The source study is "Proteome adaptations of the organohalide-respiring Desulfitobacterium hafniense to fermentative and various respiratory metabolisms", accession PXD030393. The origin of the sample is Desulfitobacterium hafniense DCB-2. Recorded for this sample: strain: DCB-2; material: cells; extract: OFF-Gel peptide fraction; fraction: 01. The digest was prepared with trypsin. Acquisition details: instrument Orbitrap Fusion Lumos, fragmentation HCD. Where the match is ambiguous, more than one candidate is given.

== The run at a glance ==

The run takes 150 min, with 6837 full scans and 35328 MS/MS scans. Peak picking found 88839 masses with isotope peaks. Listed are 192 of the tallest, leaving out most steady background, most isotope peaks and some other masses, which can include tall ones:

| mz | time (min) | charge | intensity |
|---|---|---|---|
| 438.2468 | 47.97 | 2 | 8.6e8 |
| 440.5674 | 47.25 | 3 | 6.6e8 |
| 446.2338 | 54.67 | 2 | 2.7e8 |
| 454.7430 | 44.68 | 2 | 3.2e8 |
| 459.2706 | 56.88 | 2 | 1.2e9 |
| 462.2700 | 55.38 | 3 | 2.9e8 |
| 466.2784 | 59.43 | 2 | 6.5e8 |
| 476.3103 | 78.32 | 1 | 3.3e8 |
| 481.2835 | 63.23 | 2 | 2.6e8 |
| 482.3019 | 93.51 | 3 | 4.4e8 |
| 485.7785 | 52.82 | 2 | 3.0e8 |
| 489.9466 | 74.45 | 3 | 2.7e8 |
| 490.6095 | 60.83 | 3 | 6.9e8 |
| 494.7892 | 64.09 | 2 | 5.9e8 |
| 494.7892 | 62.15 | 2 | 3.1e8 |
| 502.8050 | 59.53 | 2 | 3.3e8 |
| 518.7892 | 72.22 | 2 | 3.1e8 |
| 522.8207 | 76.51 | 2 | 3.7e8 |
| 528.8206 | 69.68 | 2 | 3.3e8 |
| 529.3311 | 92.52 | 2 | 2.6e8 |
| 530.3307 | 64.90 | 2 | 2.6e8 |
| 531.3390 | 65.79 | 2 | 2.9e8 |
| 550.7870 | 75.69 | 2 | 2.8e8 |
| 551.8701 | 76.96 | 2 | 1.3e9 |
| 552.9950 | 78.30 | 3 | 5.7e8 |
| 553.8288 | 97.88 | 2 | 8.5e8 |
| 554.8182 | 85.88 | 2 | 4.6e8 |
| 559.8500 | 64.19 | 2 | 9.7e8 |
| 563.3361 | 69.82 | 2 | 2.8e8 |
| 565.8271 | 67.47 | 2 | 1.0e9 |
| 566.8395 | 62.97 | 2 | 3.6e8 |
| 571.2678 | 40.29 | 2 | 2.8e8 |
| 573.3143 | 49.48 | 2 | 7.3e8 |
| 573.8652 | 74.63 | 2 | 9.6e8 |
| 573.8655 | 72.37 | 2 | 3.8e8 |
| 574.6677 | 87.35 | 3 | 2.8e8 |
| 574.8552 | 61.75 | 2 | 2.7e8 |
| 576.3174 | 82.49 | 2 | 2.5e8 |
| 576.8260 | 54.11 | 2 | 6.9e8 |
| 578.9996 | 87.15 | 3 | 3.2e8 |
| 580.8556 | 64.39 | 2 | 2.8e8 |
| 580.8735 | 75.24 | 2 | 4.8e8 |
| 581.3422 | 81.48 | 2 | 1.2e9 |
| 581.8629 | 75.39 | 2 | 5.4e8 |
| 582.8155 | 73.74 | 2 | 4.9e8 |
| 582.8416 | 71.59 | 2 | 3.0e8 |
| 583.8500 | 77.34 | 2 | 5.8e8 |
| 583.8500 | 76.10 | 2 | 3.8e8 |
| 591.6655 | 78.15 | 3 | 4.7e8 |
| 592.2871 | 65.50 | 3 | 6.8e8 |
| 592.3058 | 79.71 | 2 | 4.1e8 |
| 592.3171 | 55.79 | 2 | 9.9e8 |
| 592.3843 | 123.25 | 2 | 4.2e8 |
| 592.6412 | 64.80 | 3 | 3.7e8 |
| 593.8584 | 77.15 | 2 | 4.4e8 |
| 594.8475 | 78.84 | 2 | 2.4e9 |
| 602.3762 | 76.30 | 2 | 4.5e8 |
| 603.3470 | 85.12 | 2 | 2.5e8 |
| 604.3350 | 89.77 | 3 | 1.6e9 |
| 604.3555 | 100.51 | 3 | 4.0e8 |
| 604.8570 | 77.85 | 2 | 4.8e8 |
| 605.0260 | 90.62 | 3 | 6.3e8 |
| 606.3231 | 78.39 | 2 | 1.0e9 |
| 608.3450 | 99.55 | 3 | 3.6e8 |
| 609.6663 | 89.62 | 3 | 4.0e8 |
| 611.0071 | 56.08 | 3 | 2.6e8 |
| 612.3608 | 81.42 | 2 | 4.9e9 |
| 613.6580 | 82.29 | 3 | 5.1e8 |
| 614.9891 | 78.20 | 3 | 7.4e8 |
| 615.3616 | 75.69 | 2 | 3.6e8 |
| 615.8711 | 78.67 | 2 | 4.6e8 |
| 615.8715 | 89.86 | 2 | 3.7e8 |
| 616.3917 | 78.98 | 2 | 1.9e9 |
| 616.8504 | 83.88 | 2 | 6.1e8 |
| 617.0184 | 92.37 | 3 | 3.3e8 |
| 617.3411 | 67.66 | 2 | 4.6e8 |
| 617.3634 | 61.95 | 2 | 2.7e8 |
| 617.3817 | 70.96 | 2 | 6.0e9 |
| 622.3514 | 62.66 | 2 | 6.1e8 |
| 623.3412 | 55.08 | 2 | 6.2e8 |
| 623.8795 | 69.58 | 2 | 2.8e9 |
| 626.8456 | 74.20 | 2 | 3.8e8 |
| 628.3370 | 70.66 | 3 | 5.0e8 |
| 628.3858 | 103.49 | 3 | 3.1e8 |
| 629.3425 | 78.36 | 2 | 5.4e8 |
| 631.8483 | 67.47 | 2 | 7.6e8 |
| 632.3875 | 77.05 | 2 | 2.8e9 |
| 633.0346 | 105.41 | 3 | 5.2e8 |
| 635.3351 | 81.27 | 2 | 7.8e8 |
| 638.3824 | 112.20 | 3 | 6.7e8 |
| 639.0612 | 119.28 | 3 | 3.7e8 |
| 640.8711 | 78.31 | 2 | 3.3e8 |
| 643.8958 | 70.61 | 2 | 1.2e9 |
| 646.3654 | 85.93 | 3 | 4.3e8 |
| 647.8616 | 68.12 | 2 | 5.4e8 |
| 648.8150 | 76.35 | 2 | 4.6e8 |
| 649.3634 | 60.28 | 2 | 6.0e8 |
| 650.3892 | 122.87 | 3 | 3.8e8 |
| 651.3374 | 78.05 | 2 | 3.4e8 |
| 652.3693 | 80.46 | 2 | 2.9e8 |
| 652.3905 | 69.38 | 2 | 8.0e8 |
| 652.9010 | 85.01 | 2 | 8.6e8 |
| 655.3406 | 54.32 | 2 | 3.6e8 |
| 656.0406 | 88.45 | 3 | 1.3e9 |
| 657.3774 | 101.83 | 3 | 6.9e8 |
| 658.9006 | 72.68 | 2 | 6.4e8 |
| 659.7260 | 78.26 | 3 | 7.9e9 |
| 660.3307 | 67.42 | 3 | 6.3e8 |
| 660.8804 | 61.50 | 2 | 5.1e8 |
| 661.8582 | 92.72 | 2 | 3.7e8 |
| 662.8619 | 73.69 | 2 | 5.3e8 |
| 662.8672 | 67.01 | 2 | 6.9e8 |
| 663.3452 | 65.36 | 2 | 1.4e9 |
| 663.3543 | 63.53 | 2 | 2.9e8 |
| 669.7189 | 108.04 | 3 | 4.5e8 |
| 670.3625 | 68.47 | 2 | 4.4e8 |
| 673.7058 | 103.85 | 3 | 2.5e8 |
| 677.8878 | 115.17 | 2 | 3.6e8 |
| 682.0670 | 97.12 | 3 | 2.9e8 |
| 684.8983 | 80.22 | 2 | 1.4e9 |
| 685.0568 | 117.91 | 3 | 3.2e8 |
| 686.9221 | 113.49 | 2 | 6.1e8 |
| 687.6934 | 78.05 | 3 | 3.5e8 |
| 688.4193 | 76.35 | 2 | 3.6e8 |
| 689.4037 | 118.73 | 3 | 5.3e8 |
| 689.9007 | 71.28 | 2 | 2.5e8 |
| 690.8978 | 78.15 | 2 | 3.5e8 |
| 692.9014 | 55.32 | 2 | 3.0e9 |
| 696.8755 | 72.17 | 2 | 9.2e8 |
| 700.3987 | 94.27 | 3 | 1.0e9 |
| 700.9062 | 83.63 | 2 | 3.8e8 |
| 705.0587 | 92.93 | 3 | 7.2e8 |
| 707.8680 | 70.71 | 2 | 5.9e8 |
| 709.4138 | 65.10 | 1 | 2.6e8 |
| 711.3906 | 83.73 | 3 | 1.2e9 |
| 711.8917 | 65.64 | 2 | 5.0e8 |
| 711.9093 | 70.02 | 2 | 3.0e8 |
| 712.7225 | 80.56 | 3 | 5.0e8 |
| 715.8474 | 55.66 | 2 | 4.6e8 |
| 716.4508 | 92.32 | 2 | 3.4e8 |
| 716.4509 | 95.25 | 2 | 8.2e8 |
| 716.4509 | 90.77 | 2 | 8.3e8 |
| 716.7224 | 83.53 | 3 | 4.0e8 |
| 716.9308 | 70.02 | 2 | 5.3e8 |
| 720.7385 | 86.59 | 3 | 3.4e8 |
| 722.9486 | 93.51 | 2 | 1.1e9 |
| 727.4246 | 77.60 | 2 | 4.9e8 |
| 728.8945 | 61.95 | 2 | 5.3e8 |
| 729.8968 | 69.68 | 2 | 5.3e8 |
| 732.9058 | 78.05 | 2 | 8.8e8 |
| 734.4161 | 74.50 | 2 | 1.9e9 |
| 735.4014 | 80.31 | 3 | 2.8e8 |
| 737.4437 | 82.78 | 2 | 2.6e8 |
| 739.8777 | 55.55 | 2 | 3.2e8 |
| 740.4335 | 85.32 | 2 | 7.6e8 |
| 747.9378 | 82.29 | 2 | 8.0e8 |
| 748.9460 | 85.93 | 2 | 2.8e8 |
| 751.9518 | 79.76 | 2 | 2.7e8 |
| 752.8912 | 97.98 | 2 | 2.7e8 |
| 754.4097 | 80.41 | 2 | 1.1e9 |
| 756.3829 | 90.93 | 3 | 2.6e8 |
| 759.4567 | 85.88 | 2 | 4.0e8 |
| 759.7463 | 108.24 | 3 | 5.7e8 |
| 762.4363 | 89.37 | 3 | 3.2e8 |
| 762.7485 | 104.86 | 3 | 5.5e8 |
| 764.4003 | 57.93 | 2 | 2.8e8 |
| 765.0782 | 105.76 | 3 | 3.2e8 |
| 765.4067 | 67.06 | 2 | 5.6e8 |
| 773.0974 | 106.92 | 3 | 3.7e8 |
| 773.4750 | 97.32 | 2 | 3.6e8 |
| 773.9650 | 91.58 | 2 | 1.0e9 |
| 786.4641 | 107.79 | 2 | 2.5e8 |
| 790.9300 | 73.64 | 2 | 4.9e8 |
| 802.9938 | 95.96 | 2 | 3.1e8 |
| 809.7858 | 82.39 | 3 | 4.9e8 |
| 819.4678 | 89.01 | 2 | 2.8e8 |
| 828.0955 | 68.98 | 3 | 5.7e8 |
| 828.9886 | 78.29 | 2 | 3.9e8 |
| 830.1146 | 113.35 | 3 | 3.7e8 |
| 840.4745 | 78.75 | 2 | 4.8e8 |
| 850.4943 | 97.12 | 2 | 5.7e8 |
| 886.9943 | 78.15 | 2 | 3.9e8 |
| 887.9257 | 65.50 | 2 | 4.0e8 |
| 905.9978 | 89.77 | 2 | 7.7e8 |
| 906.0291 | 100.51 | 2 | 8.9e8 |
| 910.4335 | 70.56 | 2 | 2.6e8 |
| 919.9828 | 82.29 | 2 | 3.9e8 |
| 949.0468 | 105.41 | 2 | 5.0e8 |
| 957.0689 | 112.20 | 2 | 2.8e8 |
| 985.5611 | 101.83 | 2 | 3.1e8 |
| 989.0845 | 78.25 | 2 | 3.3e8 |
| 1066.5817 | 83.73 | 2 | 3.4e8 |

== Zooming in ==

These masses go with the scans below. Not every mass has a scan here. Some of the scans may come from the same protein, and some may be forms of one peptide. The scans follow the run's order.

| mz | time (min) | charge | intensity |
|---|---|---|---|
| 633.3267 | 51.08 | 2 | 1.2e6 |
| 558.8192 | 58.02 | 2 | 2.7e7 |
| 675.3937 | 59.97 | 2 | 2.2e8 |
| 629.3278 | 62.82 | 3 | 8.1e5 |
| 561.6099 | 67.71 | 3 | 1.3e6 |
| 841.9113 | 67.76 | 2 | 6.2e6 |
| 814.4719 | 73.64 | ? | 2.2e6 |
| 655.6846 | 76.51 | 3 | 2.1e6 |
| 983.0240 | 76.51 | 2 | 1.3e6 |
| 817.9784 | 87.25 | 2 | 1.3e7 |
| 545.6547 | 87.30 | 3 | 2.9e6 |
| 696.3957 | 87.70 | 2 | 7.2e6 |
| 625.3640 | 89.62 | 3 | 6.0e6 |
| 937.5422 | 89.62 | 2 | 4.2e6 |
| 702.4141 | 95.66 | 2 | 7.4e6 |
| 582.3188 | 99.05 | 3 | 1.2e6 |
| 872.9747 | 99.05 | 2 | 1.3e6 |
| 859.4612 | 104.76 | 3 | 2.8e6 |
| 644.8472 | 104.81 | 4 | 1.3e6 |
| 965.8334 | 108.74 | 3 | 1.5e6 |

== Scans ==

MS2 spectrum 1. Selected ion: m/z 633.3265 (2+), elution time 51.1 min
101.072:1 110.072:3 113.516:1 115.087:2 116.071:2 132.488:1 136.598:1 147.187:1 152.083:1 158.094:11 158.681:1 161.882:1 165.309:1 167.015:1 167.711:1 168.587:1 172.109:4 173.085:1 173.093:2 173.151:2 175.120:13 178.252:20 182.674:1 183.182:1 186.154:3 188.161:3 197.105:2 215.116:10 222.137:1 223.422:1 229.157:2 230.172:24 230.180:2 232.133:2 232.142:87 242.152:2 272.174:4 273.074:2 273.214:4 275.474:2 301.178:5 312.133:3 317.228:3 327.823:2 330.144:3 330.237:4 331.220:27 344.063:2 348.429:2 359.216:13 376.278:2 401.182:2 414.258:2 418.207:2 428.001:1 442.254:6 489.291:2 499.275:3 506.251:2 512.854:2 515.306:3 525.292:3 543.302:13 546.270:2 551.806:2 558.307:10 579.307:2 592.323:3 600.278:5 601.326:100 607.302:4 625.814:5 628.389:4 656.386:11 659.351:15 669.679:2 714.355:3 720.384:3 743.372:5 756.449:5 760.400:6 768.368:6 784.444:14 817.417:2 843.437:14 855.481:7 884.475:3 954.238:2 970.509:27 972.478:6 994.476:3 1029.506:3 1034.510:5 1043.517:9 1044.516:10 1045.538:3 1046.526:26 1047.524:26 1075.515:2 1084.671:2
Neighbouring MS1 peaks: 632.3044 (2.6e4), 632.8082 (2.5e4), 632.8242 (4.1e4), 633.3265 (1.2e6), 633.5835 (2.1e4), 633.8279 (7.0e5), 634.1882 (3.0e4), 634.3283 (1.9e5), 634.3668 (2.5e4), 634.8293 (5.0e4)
Best candidate: [TMT6plex]-EM[Oxidation]TLQADGR
Certainty: firm
Alternative assignments: -
From: LPXTG-motif cell wall anchor domain protein (Dhaf_4303, B8FUN8)
What each peak is:
175.120 y1
232.142 y2
418.207 y4
546.270 y5
659.351 y6
760.400 y7
359.216 b1
506.251 b2
607.302 b3
720.384 b4
1034.510 b7
158.094 y1-NH3
215.116 y2-NH3
330.144 y3-NH3
401.182 y4-NH3
743.372 y7-NH3
843.437 y8-CH4SO
442.254 b2-CH4SO
543.302 b3-CH4SO
656.386 b4-CH4SO
784.444 b5-CH4SO
855.481 b6-CH4SO
970.509 b7-CH4SO
331.220 a1
579.307 a3
601.326 parent-CH4SO(2+)
101.072 Q immonium
230.172 tag ion

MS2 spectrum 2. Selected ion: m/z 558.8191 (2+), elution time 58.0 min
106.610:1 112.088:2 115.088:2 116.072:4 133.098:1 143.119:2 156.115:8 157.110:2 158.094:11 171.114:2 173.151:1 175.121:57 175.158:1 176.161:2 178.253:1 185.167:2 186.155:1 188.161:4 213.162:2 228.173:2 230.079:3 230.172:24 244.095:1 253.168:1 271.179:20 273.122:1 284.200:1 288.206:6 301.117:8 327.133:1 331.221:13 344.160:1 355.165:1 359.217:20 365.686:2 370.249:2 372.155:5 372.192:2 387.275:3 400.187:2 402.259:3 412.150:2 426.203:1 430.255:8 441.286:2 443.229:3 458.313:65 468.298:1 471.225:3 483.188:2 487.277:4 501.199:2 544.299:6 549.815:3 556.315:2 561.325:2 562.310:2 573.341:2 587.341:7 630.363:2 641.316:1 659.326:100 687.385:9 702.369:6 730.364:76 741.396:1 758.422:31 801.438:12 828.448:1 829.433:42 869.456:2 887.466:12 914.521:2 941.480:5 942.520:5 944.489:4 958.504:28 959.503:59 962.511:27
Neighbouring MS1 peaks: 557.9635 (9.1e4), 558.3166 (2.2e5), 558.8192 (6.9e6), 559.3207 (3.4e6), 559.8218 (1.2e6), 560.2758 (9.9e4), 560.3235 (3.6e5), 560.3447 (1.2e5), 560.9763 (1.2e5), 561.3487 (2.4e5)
Best candidate: [TMT6plex]-EAGGDAVLR
Certainty: firm
Alternative assignments: -
From: Alkyl hydroperoxide reductase F subunit (Dhaf_0477, B8FTZ5)
What each peak is:
175.121 y1
288.206 y2
387.275 y3
458.313 y4
573.341 y5
630.363 y6
687.385 y7
758.422 y8
359.217 b1
430.255 b2
487.277 b3
544.299 b4
659.326 b5
730.364 b6
829.433 b7
942.520 b8
157.110 y1-H2O
158.094 y1-NH3
271.179 y2-NH3
370.249 y3-NH3
441.286 y4-NH3
556.315 y5-NH3
741.396 y8-NH3
641.316 b5-H2O
331.221 a1
402.259 a2
702.369 a6
801.438 a7
914.521 a8
549.815 parent-H2O(2+)
143.119 internal-AV-CO
171.114 internal-AV
185.167 internal-VL-CO
213.162 internal-VL
230.079 internal-GGD
244.095 internal-GDA
284.200 internal-AVL
301.117 internal-AGGD
112.088 R-NH3 immonium
230.172 tag ion

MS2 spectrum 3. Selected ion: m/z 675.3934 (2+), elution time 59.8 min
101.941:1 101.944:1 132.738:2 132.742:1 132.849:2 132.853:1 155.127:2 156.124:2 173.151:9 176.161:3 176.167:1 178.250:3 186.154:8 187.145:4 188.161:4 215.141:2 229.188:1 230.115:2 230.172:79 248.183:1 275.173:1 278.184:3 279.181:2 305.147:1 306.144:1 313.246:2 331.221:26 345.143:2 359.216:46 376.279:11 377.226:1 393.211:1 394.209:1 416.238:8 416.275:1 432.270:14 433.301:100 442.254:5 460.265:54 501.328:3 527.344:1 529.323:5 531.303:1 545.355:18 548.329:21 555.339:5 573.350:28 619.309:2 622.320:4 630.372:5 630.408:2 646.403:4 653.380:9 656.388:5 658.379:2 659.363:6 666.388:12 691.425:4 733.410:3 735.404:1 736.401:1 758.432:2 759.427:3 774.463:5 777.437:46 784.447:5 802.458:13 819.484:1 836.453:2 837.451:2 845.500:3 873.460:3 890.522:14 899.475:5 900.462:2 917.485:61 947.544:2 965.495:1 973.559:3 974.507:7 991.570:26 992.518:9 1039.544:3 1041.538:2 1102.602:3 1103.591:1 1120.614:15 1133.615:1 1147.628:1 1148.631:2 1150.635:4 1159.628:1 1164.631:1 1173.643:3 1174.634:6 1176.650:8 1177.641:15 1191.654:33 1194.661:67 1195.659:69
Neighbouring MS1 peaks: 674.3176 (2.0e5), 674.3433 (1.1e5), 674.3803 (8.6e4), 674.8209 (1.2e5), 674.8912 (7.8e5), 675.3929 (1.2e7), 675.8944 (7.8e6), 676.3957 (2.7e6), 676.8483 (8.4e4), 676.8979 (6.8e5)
Best candidate: [TMT6plex]-ETITQDGK[TMT6plex]
Certainty: firm
Alternative assignments: -
From: LPXTG-motif cell wall anchor domain protein (Dhaf_4303, B8FUN8)
What each peak is:
376.279 y1
433.301 y2
548.329 y3
777.437 y5
890.522 y6
991.570 y7
359.216 b1
460.265 b2
573.350 b3
802.458 b5
917.485 b6
974.507 b7
416.275 y2-NH3
531.303 y3-NH3
658.379 y4-H2O
659.363 y4-NH3
759.427 y5-H2O
973.559 y7-H2O
442.254 b2-H2O
555.339 b3-H2O
656.388 b4-H2O
784.447 b5-H2O
899.475 b6-H2O
900.462 b6-NH3
331.221 a1
432.270 a2
545.355 a3
774.463 a5
666.388 parent-H2O(2+)
187.145 internal-TI-CO
215.141 internal-TI
230.115 internal-TQ
345.143 internal-TQD
230.172 tag ion

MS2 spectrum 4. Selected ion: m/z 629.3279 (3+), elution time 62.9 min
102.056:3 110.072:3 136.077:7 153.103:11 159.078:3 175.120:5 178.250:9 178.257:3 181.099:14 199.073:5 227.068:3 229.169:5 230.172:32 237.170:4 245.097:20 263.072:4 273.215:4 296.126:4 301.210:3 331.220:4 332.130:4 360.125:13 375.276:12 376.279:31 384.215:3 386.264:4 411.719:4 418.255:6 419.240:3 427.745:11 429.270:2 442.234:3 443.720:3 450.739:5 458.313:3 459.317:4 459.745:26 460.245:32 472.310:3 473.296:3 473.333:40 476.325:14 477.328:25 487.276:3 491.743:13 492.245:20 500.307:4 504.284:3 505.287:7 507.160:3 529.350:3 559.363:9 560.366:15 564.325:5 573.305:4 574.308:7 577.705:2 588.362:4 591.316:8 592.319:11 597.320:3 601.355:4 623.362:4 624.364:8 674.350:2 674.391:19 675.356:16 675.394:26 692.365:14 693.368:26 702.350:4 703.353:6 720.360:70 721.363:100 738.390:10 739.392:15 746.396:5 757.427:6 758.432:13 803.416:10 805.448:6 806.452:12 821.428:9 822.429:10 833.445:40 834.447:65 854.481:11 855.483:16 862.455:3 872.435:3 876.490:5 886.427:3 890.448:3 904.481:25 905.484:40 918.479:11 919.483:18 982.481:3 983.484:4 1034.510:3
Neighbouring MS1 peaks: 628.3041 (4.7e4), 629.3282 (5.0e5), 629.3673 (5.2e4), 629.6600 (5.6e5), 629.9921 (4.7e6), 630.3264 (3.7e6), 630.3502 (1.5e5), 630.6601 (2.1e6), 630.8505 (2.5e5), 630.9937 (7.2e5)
Best candidate: [TMT6plex]-GVSSDAGSSGTYDPK[TMT6plex]
Certainty: firm
Alternative assignments: -
From: LPXTG-motif cell wall anchor domain protein (Dhaf_4303, B8FUN8)
What each peak is:
376.279 y1
473.333 y2
237.170 y2(2+)
588.362 y3
386.264 b2
473.296 b3
675.356 b5
746.396 b6
803.416 b7
890.448 b8
1034.510 b10
872.435 b8-H2O
862.455 a8
136.077 Y immonium
230.172 tag ion

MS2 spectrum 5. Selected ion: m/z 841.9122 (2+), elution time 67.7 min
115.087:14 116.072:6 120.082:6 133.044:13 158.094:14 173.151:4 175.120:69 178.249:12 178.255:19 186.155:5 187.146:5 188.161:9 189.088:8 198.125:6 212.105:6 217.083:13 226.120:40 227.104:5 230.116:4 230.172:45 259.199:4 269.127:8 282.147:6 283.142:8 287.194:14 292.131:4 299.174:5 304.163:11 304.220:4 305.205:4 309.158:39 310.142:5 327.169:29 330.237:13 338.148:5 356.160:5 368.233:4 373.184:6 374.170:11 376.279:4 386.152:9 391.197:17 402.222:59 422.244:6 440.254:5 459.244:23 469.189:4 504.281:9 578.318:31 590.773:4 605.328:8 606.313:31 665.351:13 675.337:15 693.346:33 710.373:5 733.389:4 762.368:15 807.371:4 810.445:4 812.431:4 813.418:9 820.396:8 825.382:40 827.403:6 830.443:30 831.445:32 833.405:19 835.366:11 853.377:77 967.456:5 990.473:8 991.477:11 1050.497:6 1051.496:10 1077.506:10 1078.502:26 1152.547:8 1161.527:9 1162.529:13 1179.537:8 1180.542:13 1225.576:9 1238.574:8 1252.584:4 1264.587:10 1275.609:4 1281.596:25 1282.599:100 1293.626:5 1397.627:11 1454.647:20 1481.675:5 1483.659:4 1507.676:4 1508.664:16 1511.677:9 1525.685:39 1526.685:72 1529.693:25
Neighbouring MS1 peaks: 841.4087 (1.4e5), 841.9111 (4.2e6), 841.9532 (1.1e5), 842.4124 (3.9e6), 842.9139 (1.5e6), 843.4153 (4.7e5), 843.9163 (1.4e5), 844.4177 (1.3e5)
Best candidate: [TMT6plex]-GDGFSC[Carbamidomethyl]PQTISER
Certainty: firm
Alternative assignments: -
From: Alkyl hydroperoxide reductase F subunit (Dhaf_0477, B8FTZ5)
What each peak is:
175.120 y1
304.163 y2
391.197 y3
504.281 y4
605.328 y5
733.389 y6
830.443 y7
990.473 y8
1077.506 y9
1281.596 y11
287.194 b1
402.222 b2
459.244 b3
606.313 b4
693.346 b5
853.377 b6
1179.537 b9
158.094 y1-NH3
373.184 y3-H2O
374.170 y3-NH3
812.431 y7-H2O
813.418 y7-NH3
675.337 b5-H2O
835.366 b6-H2O
1161.527 b9-H2O
259.199 a1
578.318 a4
665.351 a5
825.382 a6
292.131 internal-GFS
309.158 internal-PQT-H2O
327.169 internal-PQT
386.152 internal-C[Carbamidomethyl]PQ
440.254 internal-PQTI
120.082 F immonium
133.044 C(cam) immonium
230.172 tag ion
1162.529 b9-H2O isotope

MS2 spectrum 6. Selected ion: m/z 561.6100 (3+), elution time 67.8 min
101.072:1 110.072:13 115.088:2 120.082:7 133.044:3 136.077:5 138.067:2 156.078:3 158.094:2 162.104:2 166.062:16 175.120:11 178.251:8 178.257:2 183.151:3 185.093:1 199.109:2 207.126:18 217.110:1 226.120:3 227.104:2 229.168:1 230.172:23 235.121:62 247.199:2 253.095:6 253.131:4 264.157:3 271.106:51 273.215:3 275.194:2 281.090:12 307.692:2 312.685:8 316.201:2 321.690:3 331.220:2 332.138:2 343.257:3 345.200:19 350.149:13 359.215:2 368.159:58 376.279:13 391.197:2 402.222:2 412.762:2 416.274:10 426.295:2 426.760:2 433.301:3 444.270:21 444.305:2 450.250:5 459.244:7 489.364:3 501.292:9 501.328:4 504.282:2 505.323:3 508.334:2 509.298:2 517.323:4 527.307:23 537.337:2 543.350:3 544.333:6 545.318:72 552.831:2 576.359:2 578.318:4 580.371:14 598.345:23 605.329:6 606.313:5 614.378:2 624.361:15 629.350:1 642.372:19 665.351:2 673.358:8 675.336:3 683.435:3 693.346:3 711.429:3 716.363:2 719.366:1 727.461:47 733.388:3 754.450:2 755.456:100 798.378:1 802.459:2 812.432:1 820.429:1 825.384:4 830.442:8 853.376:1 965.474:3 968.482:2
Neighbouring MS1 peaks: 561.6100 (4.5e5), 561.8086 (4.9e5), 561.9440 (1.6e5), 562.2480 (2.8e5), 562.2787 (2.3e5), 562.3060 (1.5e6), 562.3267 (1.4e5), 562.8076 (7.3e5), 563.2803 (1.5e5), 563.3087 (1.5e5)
Same neutral mass as scan 5, at another charge and at about the same time. The peaks in common include scan 5's b5, b6, y1, y3, y4, y5, y6 and y7.
Best candidate: [TMT6plex]-GDGFSC[Carbamidomethyl]PQTISER
Certainty: good
Alternative assignments: -
From: Alkyl hydroperoxide reductase F subunit (Dhaf_0477, B8FTZ5)
What each peak is:
175.120 y1
391.197 y3
504.282 y4
605.329 y5
733.388 y6
830.442 y7
402.222 b2
459.244 b3
606.313 b4
693.346 b5
853.376 b6
158.094 y1-NH3
716.363 y6-NH3
812.432 y7-H2O
675.336 b5-H2O
578.318 a4
665.351 a5
825.384 a6
101.072 Q immonium
120.082 F immonium
133.044 C(cam) immonium
230.172 tag ion

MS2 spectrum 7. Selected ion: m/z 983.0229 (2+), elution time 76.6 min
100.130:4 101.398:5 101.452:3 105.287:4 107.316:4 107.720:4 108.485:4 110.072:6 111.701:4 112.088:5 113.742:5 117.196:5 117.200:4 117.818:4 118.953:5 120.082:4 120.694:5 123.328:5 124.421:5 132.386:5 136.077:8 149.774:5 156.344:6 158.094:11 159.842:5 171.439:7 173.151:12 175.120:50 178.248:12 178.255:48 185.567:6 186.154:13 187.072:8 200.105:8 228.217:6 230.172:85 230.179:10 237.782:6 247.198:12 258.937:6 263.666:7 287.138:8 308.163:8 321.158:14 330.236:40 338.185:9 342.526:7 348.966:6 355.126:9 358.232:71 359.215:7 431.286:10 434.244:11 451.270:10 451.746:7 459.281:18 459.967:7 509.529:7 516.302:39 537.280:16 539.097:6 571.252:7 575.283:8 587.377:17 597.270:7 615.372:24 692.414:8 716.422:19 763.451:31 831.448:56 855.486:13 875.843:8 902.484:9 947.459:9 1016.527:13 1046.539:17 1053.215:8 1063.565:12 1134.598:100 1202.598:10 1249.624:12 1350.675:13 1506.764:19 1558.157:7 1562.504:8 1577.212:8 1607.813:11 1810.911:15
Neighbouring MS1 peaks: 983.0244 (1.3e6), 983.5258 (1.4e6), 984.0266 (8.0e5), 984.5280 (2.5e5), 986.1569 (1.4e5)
Best candidate: [TMT6plex]-QTGVTDANGEAQILYR
Certainty: firm
Alternative assignments: -
From: LPXTG-motif cell wall anchor domain protein (Dhaf_4303, B8FUN8)
What each peak is:
175.120 y1
338.185 y2
451.270 y3
692.414 y5
763.451 y6
1063.565 y9
1134.598 y10
1249.624 y11
1350.675 y12
1506.764 y14
1607.813 y15
358.232 b1
459.281 b2
516.302 b3
615.372 b4
716.422 b5
831.448 b6
902.484 b7
1016.527 b8
1202.598 b10
158.094 y1-NH3
321.158 y2-NH3
434.244 y3-NH3
1046.539 y9-NH3
330.236 a1
431.286 a2
587.377 a4
187.072 internal-DA
200.105 internal-AQ
112.088 R-NH3 immonium
136.077 Y immonium
230.172 tag ion

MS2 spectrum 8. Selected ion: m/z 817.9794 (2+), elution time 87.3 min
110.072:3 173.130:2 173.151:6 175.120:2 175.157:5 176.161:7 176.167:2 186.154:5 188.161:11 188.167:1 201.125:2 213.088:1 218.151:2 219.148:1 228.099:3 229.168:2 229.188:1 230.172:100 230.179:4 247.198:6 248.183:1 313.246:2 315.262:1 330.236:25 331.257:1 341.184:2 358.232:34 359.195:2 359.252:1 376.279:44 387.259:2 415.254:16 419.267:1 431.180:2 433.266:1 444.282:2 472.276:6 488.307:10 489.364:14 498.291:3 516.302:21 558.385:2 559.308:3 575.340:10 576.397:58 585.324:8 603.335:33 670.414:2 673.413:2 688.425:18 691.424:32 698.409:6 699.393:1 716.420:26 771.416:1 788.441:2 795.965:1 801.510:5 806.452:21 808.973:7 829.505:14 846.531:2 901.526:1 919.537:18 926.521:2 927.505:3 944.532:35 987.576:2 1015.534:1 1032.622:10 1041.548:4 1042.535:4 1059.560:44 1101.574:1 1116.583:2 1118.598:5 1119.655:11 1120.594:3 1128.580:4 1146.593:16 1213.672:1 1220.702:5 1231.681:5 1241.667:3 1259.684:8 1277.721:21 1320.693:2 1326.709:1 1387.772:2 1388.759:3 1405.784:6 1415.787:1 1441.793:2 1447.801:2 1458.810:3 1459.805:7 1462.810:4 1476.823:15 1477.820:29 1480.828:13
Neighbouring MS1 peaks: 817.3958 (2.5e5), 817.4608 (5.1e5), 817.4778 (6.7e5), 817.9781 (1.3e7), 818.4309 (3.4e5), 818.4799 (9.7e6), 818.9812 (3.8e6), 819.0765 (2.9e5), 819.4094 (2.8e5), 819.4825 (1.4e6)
Best candidate: [TMT6plex]-QGTSLLDDSLK[TMT6plex]
Certainty: firm
Alternative assignments: -
From: Alkyl hydroperoxide reductase F subunit (Dhaf_0477, B8FTZ5)
What each peak is:
376.279 y1
489.364 y2
576.397 y3
691.424 y4
806.452 y5
919.537 y6
1032.622 y7
1119.655 y8
1220.702 y9
1277.721 y10
358.232 b1
415.254 b2
516.302 b3
603.335 b4
716.420 b5
829.505 b6
944.532 b7
1059.560 b8
1146.593 b9
1259.684 b10
359.252 y1-NH3
558.385 y3-H2O
673.413 y4-H2O
788.441 y5-H2O
901.526 y6-H2O
498.291 b3-H2O
585.324 b4-H2O
698.409 b5-H2O
699.393 b5-NH3
926.521 b7-H2O
927.505 b7-NH3
1041.548 b8-H2O
1042.535 b8-NH3
1128.580 b9-H2O
1241.667 b10-H2O
330.236 a1
387.259 a2
488.307 a3
575.340 a4
688.425 a5
801.510 a6
1118.598 a9
1231.681 a10
808.973 parent-H2O(2+)
173.130 internal-SL-CO
201.125 internal-SL
359.195 internal-GTSL
431.180 internal-LDDS
230.172 tag ion

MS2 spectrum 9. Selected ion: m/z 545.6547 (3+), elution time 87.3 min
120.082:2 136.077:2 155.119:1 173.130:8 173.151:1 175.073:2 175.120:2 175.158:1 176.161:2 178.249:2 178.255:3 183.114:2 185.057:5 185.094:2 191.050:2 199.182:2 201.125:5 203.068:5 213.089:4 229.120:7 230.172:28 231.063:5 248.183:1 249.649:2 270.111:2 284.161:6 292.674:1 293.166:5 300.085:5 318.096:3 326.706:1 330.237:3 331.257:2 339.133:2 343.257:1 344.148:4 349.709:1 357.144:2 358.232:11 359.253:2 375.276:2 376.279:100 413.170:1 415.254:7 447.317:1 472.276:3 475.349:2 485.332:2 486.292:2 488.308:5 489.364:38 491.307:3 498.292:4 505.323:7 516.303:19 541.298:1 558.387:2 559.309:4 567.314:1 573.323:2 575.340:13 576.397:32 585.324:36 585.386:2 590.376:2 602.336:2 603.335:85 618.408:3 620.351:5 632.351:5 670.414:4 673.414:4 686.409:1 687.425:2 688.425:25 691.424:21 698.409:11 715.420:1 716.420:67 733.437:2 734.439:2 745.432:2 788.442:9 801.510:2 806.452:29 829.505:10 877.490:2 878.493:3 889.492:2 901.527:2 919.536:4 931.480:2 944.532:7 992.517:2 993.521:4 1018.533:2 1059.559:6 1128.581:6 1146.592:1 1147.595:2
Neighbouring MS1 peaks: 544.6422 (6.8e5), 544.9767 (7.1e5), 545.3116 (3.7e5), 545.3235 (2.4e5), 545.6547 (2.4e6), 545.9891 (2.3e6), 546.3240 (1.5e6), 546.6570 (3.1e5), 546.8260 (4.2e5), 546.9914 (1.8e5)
The same neutral mass as scan 8, at another charge and at about the same time. Recurring here: that scan's b8, b9, y1, y2, y3, y4, y5 and y6.
Best candidate: [TMT6plex]-QGTSLLDDSLK[TMT6plex]
Certainty: firm
Alternative assignments: -
From: Alkyl hydroperoxide reductase F subunit (Dhaf_0477, B8FTZ5)
What each peak is:
376.279 y1
489.364 y2
576.397 y3
691.424 y4
806.452 y5
919.536 y6
358.232 b1
415.254 b2
516.303 b3
603.335 b4
716.420 b5
829.505 b6
944.532 b7
1059.559 b8
1146.592 b9
359.253 y1-NH3
558.387 y3-H2O
673.414 y4-H2O
788.442 y5-H2O
901.527 y6-H2O
602.336 y9-NH3(2+)
498.292 b3-H2O
585.324 b4-H2O
698.409 b5-H2O
1128.581 b9-H2O
330.237 a1
488.308 a3
575.340 a4
688.425 a5
801.510 a6
173.130 internal-SL-CO
175.073 internal-DS-CO
183.114 internal-SL-H2O
185.057 internal-DS-H2O
201.125 internal-SL
203.068 internal-DS
229.120 internal-LD
231.063 internal-DD
300.085 internal-DDS-H2O
318.096 internal-DDS
344.148 internal-LDD
230.172 tag ion

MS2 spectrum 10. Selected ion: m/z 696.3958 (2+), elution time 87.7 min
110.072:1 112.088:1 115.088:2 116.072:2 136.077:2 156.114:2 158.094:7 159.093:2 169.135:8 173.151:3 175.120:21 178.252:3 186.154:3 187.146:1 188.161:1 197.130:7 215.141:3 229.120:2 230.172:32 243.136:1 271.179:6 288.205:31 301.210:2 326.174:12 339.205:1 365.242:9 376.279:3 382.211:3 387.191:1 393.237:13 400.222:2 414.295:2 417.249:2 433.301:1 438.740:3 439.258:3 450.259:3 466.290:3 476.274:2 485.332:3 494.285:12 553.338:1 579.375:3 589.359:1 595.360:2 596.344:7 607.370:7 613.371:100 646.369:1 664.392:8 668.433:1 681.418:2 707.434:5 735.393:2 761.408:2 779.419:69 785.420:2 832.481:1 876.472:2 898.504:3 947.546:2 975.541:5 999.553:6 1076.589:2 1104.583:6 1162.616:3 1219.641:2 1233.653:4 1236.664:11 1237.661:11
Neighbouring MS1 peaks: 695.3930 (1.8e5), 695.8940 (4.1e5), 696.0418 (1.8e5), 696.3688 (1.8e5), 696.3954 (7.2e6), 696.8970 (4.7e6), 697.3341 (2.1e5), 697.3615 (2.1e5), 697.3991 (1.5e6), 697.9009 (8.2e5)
Best candidate: [TMT6plex]-YTLGDPVELR
Certainty: firm
Alternative assignments: -
From: LPXTG-motif cell wall anchor domain protein (Dhaf_4303, B8FUN8)
What each peak is:
175.120 y1
288.205 y2
417.249 y3
613.371 y5
785.420 y7
898.504 y8
999.553 y9
393.237 b1
494.285 b2
607.370 b3
664.392 b4
779.419 b5
876.472 b6
975.541 b7
1104.583 b8
158.094 y1-NH3
271.179 y2-NH3
400.222 y3-NH3
595.360 y5-H2O
596.344 y5-NH3
476.274 b2-H2O
589.359 b3-H2O
761.408 b5-H2O
365.242 a1
466.290 a2
579.375 a3
947.546 a7
1076.589 a8
169.135 internal-PV-CO
187.146 internal-TL-CO
197.130 internal-PV
215.141 internal-TL
229.120 internal-VE
243.136 internal-EL
326.174 internal-PVE
387.191 internal-TLGD
439.258 internal-PVEL
112.088 R-NH3 immonium
136.077 Y immonium
230.172 tag ion

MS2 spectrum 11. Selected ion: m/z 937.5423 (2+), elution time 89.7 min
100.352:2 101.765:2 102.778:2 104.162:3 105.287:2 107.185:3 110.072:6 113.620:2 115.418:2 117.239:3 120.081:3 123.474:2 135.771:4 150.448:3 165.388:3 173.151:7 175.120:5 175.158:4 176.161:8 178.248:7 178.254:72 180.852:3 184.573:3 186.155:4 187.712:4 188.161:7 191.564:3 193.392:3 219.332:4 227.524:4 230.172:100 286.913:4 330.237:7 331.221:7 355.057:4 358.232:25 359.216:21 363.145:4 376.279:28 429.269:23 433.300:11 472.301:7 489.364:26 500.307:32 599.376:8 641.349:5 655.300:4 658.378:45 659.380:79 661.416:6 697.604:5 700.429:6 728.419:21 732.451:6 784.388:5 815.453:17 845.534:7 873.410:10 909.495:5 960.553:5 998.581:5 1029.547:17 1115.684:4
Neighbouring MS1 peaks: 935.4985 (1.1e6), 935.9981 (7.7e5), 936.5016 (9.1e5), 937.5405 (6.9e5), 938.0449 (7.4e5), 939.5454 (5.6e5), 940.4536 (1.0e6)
Best candidate: [TMT6plex]-QAAVESVDLAGDIK[TMT6plex]
Certainty: firm
Alternative assignments: -
From: Alkyl hydroperoxide reductase F subunit (Dhaf_0477, B8FTZ5)
What each peak is:
376.279 y1
489.364 y2
661.416 y4
732.451 y5
845.534 y6
358.232 b1
429.269 b2
500.307 b3
599.376 b4
728.419 b5
815.453 b6
1029.547 b8
330.237 a1
700.429 a5
230.172 tag ion

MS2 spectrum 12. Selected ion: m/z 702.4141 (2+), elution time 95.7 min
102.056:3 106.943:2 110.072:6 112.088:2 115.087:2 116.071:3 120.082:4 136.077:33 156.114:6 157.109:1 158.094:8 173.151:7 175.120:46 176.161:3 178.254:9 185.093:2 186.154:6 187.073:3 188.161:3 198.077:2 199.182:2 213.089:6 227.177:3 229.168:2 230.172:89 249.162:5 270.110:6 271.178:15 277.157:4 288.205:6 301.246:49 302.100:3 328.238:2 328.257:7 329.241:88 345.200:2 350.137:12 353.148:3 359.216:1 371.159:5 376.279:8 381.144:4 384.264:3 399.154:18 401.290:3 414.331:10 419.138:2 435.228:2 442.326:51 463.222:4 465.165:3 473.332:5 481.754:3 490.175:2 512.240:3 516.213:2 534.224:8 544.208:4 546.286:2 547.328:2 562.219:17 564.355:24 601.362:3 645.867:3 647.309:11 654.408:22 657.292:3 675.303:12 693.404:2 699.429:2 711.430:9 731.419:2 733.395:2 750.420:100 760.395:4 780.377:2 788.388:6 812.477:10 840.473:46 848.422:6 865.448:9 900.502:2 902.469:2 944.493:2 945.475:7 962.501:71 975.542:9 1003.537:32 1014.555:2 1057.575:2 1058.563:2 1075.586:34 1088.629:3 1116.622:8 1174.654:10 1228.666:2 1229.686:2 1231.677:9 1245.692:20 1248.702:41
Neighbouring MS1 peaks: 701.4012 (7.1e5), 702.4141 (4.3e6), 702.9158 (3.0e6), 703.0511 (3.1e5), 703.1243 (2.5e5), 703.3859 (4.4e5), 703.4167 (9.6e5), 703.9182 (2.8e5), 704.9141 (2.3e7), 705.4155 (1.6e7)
Best candidate: [TMT6plex]-VIPDGEYILR
Certainty: firm
Alternative assignments: -
From: LPXTG-motif cell wall anchor domain protein (Dhaf_4303, B8FUN8)
What each peak is:
175.120 y1
288.205 y2
401.290 y3
564.355 y4
693.404 y5
750.420 y6
865.448 y7
962.501 y8
481.754 y8(2+)
1075.586 y9
329.241 b1
442.326 b2
654.408 b4
711.430 b5
840.473 b6
1003.537 b7
1116.622 b8
157.109 y1-H2O
158.094 y1-NH3
271.178 y2-NH3
384.264 y3-NH3
547.328 y4-NH3
733.395 y6-NH3
848.422 y7-NH3
944.493 y8-H2O
945.475 y8-NH3
1057.575 y9-H2O
1058.563 y9-NH3
301.246 a1
414.331 a2
812.477 a6
975.542 a7
1088.629 a8
185.093 internal-PD-CO
187.073 internal-GE
199.182 internal-IL-CO
213.089 internal-PD
227.177 internal-IL
249.162 internal-YI-CO
270.110 internal-PDG
277.157 internal-YI
302.100 internal-DGE
350.137 internal-GEY
399.154 internal-PDGE
463.222 internal-GEYI
465.165 internal-DGEY
562.219 internal-PDGEY
675.303 internal-PDGEYI
102.056 E immonium
112.088 R-NH3 immonium
136.077 Y immonium
230.172 tag ion

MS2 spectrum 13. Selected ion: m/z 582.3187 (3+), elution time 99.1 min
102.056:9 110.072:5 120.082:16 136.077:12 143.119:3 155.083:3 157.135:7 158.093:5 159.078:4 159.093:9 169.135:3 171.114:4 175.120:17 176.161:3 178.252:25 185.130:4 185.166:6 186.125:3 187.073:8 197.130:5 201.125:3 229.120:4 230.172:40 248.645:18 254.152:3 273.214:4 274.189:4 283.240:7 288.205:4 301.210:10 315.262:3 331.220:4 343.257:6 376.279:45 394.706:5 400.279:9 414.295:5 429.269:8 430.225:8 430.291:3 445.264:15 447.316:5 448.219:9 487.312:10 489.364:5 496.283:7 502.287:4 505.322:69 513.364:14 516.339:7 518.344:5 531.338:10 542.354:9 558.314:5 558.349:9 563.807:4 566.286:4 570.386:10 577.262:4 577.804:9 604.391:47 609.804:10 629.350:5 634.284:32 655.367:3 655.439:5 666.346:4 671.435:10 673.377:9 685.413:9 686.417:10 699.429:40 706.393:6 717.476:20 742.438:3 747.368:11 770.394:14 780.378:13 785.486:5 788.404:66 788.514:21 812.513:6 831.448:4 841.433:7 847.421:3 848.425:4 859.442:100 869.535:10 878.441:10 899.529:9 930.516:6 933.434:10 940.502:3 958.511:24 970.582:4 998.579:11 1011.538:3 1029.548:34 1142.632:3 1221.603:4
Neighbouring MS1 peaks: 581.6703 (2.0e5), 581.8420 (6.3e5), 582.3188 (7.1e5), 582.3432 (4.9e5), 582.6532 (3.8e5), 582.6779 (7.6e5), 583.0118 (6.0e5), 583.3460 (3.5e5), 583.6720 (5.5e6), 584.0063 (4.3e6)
Best candidate: [TMT6plex]-LGLGELGELGESGER
Certainty: firm
Alternative assignments: -
From: Alkyl hydroperoxide reductase F subunit (Dhaf_0477, B8FTZ5)
What each peak is:
175.120 y1
448.219 y4
577.262 y5
634.284 y6
747.368 y7
933.434 y9
343.257 b1
400.279 b2
513.364 b3
570.386 b4
699.429 b5
812.513 b6
869.535 b7
998.579 b8
158.093 y1-NH3
315.262 a1
671.435 a5
970.582 a8
102.056 E immonium
230.172 tag ion

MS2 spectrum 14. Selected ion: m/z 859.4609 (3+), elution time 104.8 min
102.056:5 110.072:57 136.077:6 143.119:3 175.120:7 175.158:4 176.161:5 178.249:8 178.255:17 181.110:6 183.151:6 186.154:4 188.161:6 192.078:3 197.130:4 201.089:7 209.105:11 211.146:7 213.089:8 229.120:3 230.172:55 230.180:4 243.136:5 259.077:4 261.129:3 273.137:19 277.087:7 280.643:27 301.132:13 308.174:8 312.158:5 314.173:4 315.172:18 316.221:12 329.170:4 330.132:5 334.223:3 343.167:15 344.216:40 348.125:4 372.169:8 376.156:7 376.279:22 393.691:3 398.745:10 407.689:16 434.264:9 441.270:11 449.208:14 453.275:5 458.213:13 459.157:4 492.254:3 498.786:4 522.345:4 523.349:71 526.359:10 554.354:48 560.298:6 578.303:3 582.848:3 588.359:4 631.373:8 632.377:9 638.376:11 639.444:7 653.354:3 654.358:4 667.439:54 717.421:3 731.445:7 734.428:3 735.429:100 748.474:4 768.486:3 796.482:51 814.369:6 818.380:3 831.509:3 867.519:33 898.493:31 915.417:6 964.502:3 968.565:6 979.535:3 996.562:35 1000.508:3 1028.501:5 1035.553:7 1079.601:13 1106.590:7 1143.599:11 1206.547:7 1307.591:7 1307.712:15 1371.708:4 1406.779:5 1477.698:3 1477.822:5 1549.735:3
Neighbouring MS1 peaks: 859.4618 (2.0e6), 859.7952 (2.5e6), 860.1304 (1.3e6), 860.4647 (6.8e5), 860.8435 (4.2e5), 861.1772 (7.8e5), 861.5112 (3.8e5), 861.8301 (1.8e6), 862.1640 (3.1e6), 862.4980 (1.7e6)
Best candidate: [TMT6plex]-NPLIEAEM[Oxidation]IDVAHYPDFK[TMT6plex]
Certainty: firm
Alternative assignments: -
From: Alkyl hydroperoxide reductase F subunit (Dhaf_0477, B8FTZ5)
What each peak is:
376.279 y1
523.349 y2
638.376 y3
735.429 y4
898.493 y5
1035.553 y6
1106.590 y7
344.216 b1
441.270 b2
554.354 b3
667.439 b4
796.482 b5
867.519 b6
996.562 b7
1143.599 b8
1371.708 b10
717.421 y4-H2O
979.535 b7-NH3
1079.601 b8-CH4SO
1307.712 b10-CH4SO
1406.779 b11-CH4SO
1477.822 b12-CH4SO
316.221 a1
526.359 a3
639.444 a4
768.486 a5
968.565 a7
181.110 internal-AH-CO
183.151 internal-PL-CO
201.089 internal-EA
209.105 internal-AH
211.146 internal-PL
213.089 internal-PD
229.120 internal-ID
243.136 internal-IE
259.077 internal-EM[Oxidation]-H2O
261.129 internal-M[Oxidation]I
273.137 internal-HY-CO
277.087 internal-EM[Oxidation]
301.132 internal-HY
308.174 internal-VAH
314.173 internal-IEA
330.132 internal-EAE
348.125 internal-AEM[Oxidation]
372.169 internal-AHY
376.156 internal-M[Oxidation]ID
453.275 internal-PLIE
653.354 internal-PLIEAE
102.056 E immonium
110.072 H immonium
136.077 Y immonium
230.172 tag ion

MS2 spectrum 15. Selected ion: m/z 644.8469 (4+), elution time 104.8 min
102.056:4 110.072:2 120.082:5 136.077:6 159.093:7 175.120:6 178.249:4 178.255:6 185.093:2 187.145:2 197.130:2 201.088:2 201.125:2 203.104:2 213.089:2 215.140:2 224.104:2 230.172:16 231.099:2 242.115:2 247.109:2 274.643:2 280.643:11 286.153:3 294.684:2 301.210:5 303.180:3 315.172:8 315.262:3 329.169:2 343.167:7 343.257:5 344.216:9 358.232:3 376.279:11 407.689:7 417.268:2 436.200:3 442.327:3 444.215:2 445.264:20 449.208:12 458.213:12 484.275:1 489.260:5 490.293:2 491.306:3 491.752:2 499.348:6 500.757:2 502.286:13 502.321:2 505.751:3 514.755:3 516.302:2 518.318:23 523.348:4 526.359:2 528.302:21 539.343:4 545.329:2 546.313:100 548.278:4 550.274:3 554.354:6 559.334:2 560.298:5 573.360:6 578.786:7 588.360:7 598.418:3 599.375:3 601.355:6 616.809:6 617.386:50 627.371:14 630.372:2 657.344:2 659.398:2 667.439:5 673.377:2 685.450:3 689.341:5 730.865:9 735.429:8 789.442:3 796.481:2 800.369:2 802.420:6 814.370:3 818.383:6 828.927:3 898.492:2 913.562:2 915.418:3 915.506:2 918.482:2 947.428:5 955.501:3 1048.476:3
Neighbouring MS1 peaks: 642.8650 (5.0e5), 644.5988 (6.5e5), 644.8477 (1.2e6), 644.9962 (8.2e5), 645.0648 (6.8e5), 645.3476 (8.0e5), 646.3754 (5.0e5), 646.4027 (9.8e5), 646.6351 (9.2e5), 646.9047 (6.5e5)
The same neutral mass as scan 14, in a different charge state and at about the same time. Shared peaks include that scan's b1, b3, b4, b5, y1, y2, y4 and y5.
Best candidate: [TMT6plex]-NPLIEAEM[Oxidation]IDVAHYPDFK[TMT6plex]
Certainty: good
Alternative assignments: -
From: Alkyl hydroperoxide reductase F subunit (Dhaf_0477, B8FTZ5)
What each peak is:
376.279 y1
523.348 y2
735.429 y4
898.492 y5
344.216 b1
554.354 b3
667.439 b4
796.481 b5
526.359 a3
102.056 E immonium
110.072 H immonium
120.082 F immonium
136.077 Y immonium
230.172 tag ion

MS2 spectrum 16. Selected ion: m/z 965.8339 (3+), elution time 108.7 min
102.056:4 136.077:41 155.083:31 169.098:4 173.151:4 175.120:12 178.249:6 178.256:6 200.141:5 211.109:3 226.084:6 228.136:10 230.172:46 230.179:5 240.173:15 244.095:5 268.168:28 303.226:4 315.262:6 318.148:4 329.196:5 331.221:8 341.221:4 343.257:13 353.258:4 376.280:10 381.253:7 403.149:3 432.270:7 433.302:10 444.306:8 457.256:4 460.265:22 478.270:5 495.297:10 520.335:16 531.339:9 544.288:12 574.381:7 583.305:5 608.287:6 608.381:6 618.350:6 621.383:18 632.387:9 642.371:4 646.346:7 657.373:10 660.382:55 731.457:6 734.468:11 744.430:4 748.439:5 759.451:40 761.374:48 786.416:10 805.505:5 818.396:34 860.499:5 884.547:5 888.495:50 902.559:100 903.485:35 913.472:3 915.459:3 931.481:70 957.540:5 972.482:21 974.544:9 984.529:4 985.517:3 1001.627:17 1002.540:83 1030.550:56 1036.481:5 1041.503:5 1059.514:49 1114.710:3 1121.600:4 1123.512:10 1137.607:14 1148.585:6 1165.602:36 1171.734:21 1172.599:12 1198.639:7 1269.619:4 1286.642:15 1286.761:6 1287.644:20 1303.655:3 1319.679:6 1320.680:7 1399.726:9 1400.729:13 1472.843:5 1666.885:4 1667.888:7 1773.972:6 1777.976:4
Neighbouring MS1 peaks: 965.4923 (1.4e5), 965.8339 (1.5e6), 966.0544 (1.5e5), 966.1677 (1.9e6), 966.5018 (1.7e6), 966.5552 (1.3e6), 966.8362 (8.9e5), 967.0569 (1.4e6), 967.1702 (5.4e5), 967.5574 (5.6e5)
Best candidate: [TMT6plex]-ITSEVENYPGILNISGEELSQAM[Oxidation]R
Certainty: firm
Alternative assignments: -
From: Alkyl hydroperoxide reductase F subunit (Dhaf_0477, B8FTZ5)
What each peak is:
175.120 y1
608.287 y5
1036.481 y9
1123.512 y10
343.257 b1
444.306 b2
531.339 b3
660.382 b4
759.451 b5
888.495 b6
1002.540 b7
1165.602 b8
1319.679 b10
329.196 y3-CH4SO
457.256 y4-CH4SO
544.288 y5-CH4SO
657.373 y6-CH4SO
786.416 y7-CH4SO
915.459 y8-CH4SO
972.482 y9-CH4SO
1059.514 y10-CH4SO
1172.599 y11-CH4SO
1286.642 y12-CH4SO
1399.726 y13-CH4SO
1666.885 y16-CH4SO
642.371 b4-H2O
984.529 b7-H2O
985.517 b7-NH3
1148.585 b8-NH3
315.262 a1
632.387 a4
731.457 a5
860.499 a6
974.544 a7
1137.607 a8
268.168 internal-PGI
318.148 internal-YPG
341.221 internal-ILN
381.253 internal-PGIL
403.149 internal-SGEE
495.297 internal-PGILN
608.381 internal-PGILNI
102.056 E immonium
136.077 Y immonium
230.172 tag ion
1287.644 y12-CH4SO isotope
1320.680 b10 isotope
1400.729 y13-CH4SO isotope
1667.888 y16-CH4SO isotope

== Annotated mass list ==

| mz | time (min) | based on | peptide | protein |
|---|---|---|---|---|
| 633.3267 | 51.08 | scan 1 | [TMT6plex]-EM[Oxidation]TLQADGR | LPXTG-motif cell wall anchor domain protein (B8FUN8) |
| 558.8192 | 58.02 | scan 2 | [TMT6plex]-EAGGDAVLR | Alkyl hydroperoxide reductase F subunit (B8FTZ5) |
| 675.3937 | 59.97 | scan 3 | [TMT6plex]-ETITQDGK[TMT6plex] | LPXTG-motif cell wall anchor domain protein (B8FUN8) |
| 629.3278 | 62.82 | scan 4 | [TMT6plex]-GVSSDAGSSGTYDPK[TMT6plex] | LPXTG-motif cell wall anchor domain protein (B8FUN8) |
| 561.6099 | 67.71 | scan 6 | [TMT6plex]-GDGFSC[Carbamidomethyl]PQTISER | Alkyl hydroperoxide reductase F subunit (B8FTZ5) |
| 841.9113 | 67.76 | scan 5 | [TMT6plex]-GDGFSC[Carbamidomethyl]PQTISER | Alkyl hydroperoxide reductase F subunit (B8FTZ5) |
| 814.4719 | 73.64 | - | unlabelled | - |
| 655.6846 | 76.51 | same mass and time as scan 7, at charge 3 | [TMT6plex]-QTGVTDANGEAQILYR | LPXTG-motif cell wall anchor domain protein (B8FUN8) |
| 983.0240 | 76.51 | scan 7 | [TMT6plex]-QTGVTDANGEAQILYR | LPXTG-motif cell wall anchor domain protein (B8FUN8) |
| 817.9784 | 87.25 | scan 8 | [TMT6plex]-QGTSLLDDSLK[TMT6plex] | Alkyl hydroperoxide reductase F subunit (B8FTZ5) |
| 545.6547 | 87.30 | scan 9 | [TMT6plex]-QGTSLLDDSLK[TMT6plex] | Alkyl hydroperoxide reductase F subunit (B8FTZ5) |
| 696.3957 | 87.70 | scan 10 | [TMT6plex]-YTLGDPVELR | LPXTG-motif cell wall anchor domain protein (B8FUN8) |
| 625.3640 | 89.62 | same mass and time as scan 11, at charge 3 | [TMT6plex]-QAAVESVDLAGDIK[TMT6plex] | Alkyl hydroperoxide reductase F subunit (B8FTZ5) |
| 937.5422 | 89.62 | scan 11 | [TMT6plex]-QAAVESVDLAGDIK[TMT6plex] | Alkyl hydroperoxide reductase F subunit (B8FTZ5) |
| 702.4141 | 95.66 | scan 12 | [TMT6plex]-VIPDGEYILR | LPXTG-motif cell wall anchor domain protein (B8FUN8) |
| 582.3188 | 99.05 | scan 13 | [TMT6plex]-LGLGELGELGESGER | Alkyl hydroperoxide reductase F subunit (B8FTZ5) |
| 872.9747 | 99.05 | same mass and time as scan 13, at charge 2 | [TMT6plex]-LGLGELGELGESGER | Alkyl hydroperoxide reductase F subunit (B8FTZ5) |
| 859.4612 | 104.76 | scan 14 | [TMT6plex]-NPLIEAEM[Oxidation]IDVAHYPDFK[TMT6plex] | Alkyl hydroperoxide reductase F subunit (B8FTZ5) |
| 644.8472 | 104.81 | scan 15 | [TMT6plex]-NPLIEAEM[Oxidation]IDVAHYPDFK[TMT6plex] | Alkyl hydroperoxide reductase F subunit (B8FTZ5) |
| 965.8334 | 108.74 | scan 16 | [TMT6plex]-ITSEVENYPGILNISGEELSQAM[Oxidation]R | Alkyl hydroperoxide reductase F subunit (B8FTZ5) |

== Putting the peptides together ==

- Scans 1, 3, 4, 7, 10 and 12: 6 peptides of LPXTG-motif cell wall anchor domain protein (Dhaf_4303, B8FUN8). These scans cover residues 262-269, 546-560, 1072-1090, 1211-1220 and 1624-1639 of its 2122 residues.
- Scans 2, 5, 6, 8, 9, 11, 13, 14, 15 and 16: 7 peptides of Alkyl hydroperoxide reductase F subunit (Dhaf_0477, B8FTZ5). These scans cover residues 44-67, 79-92, 175-187, 204-212, 315-329, 343-353 and 504-521 of its 555 residues.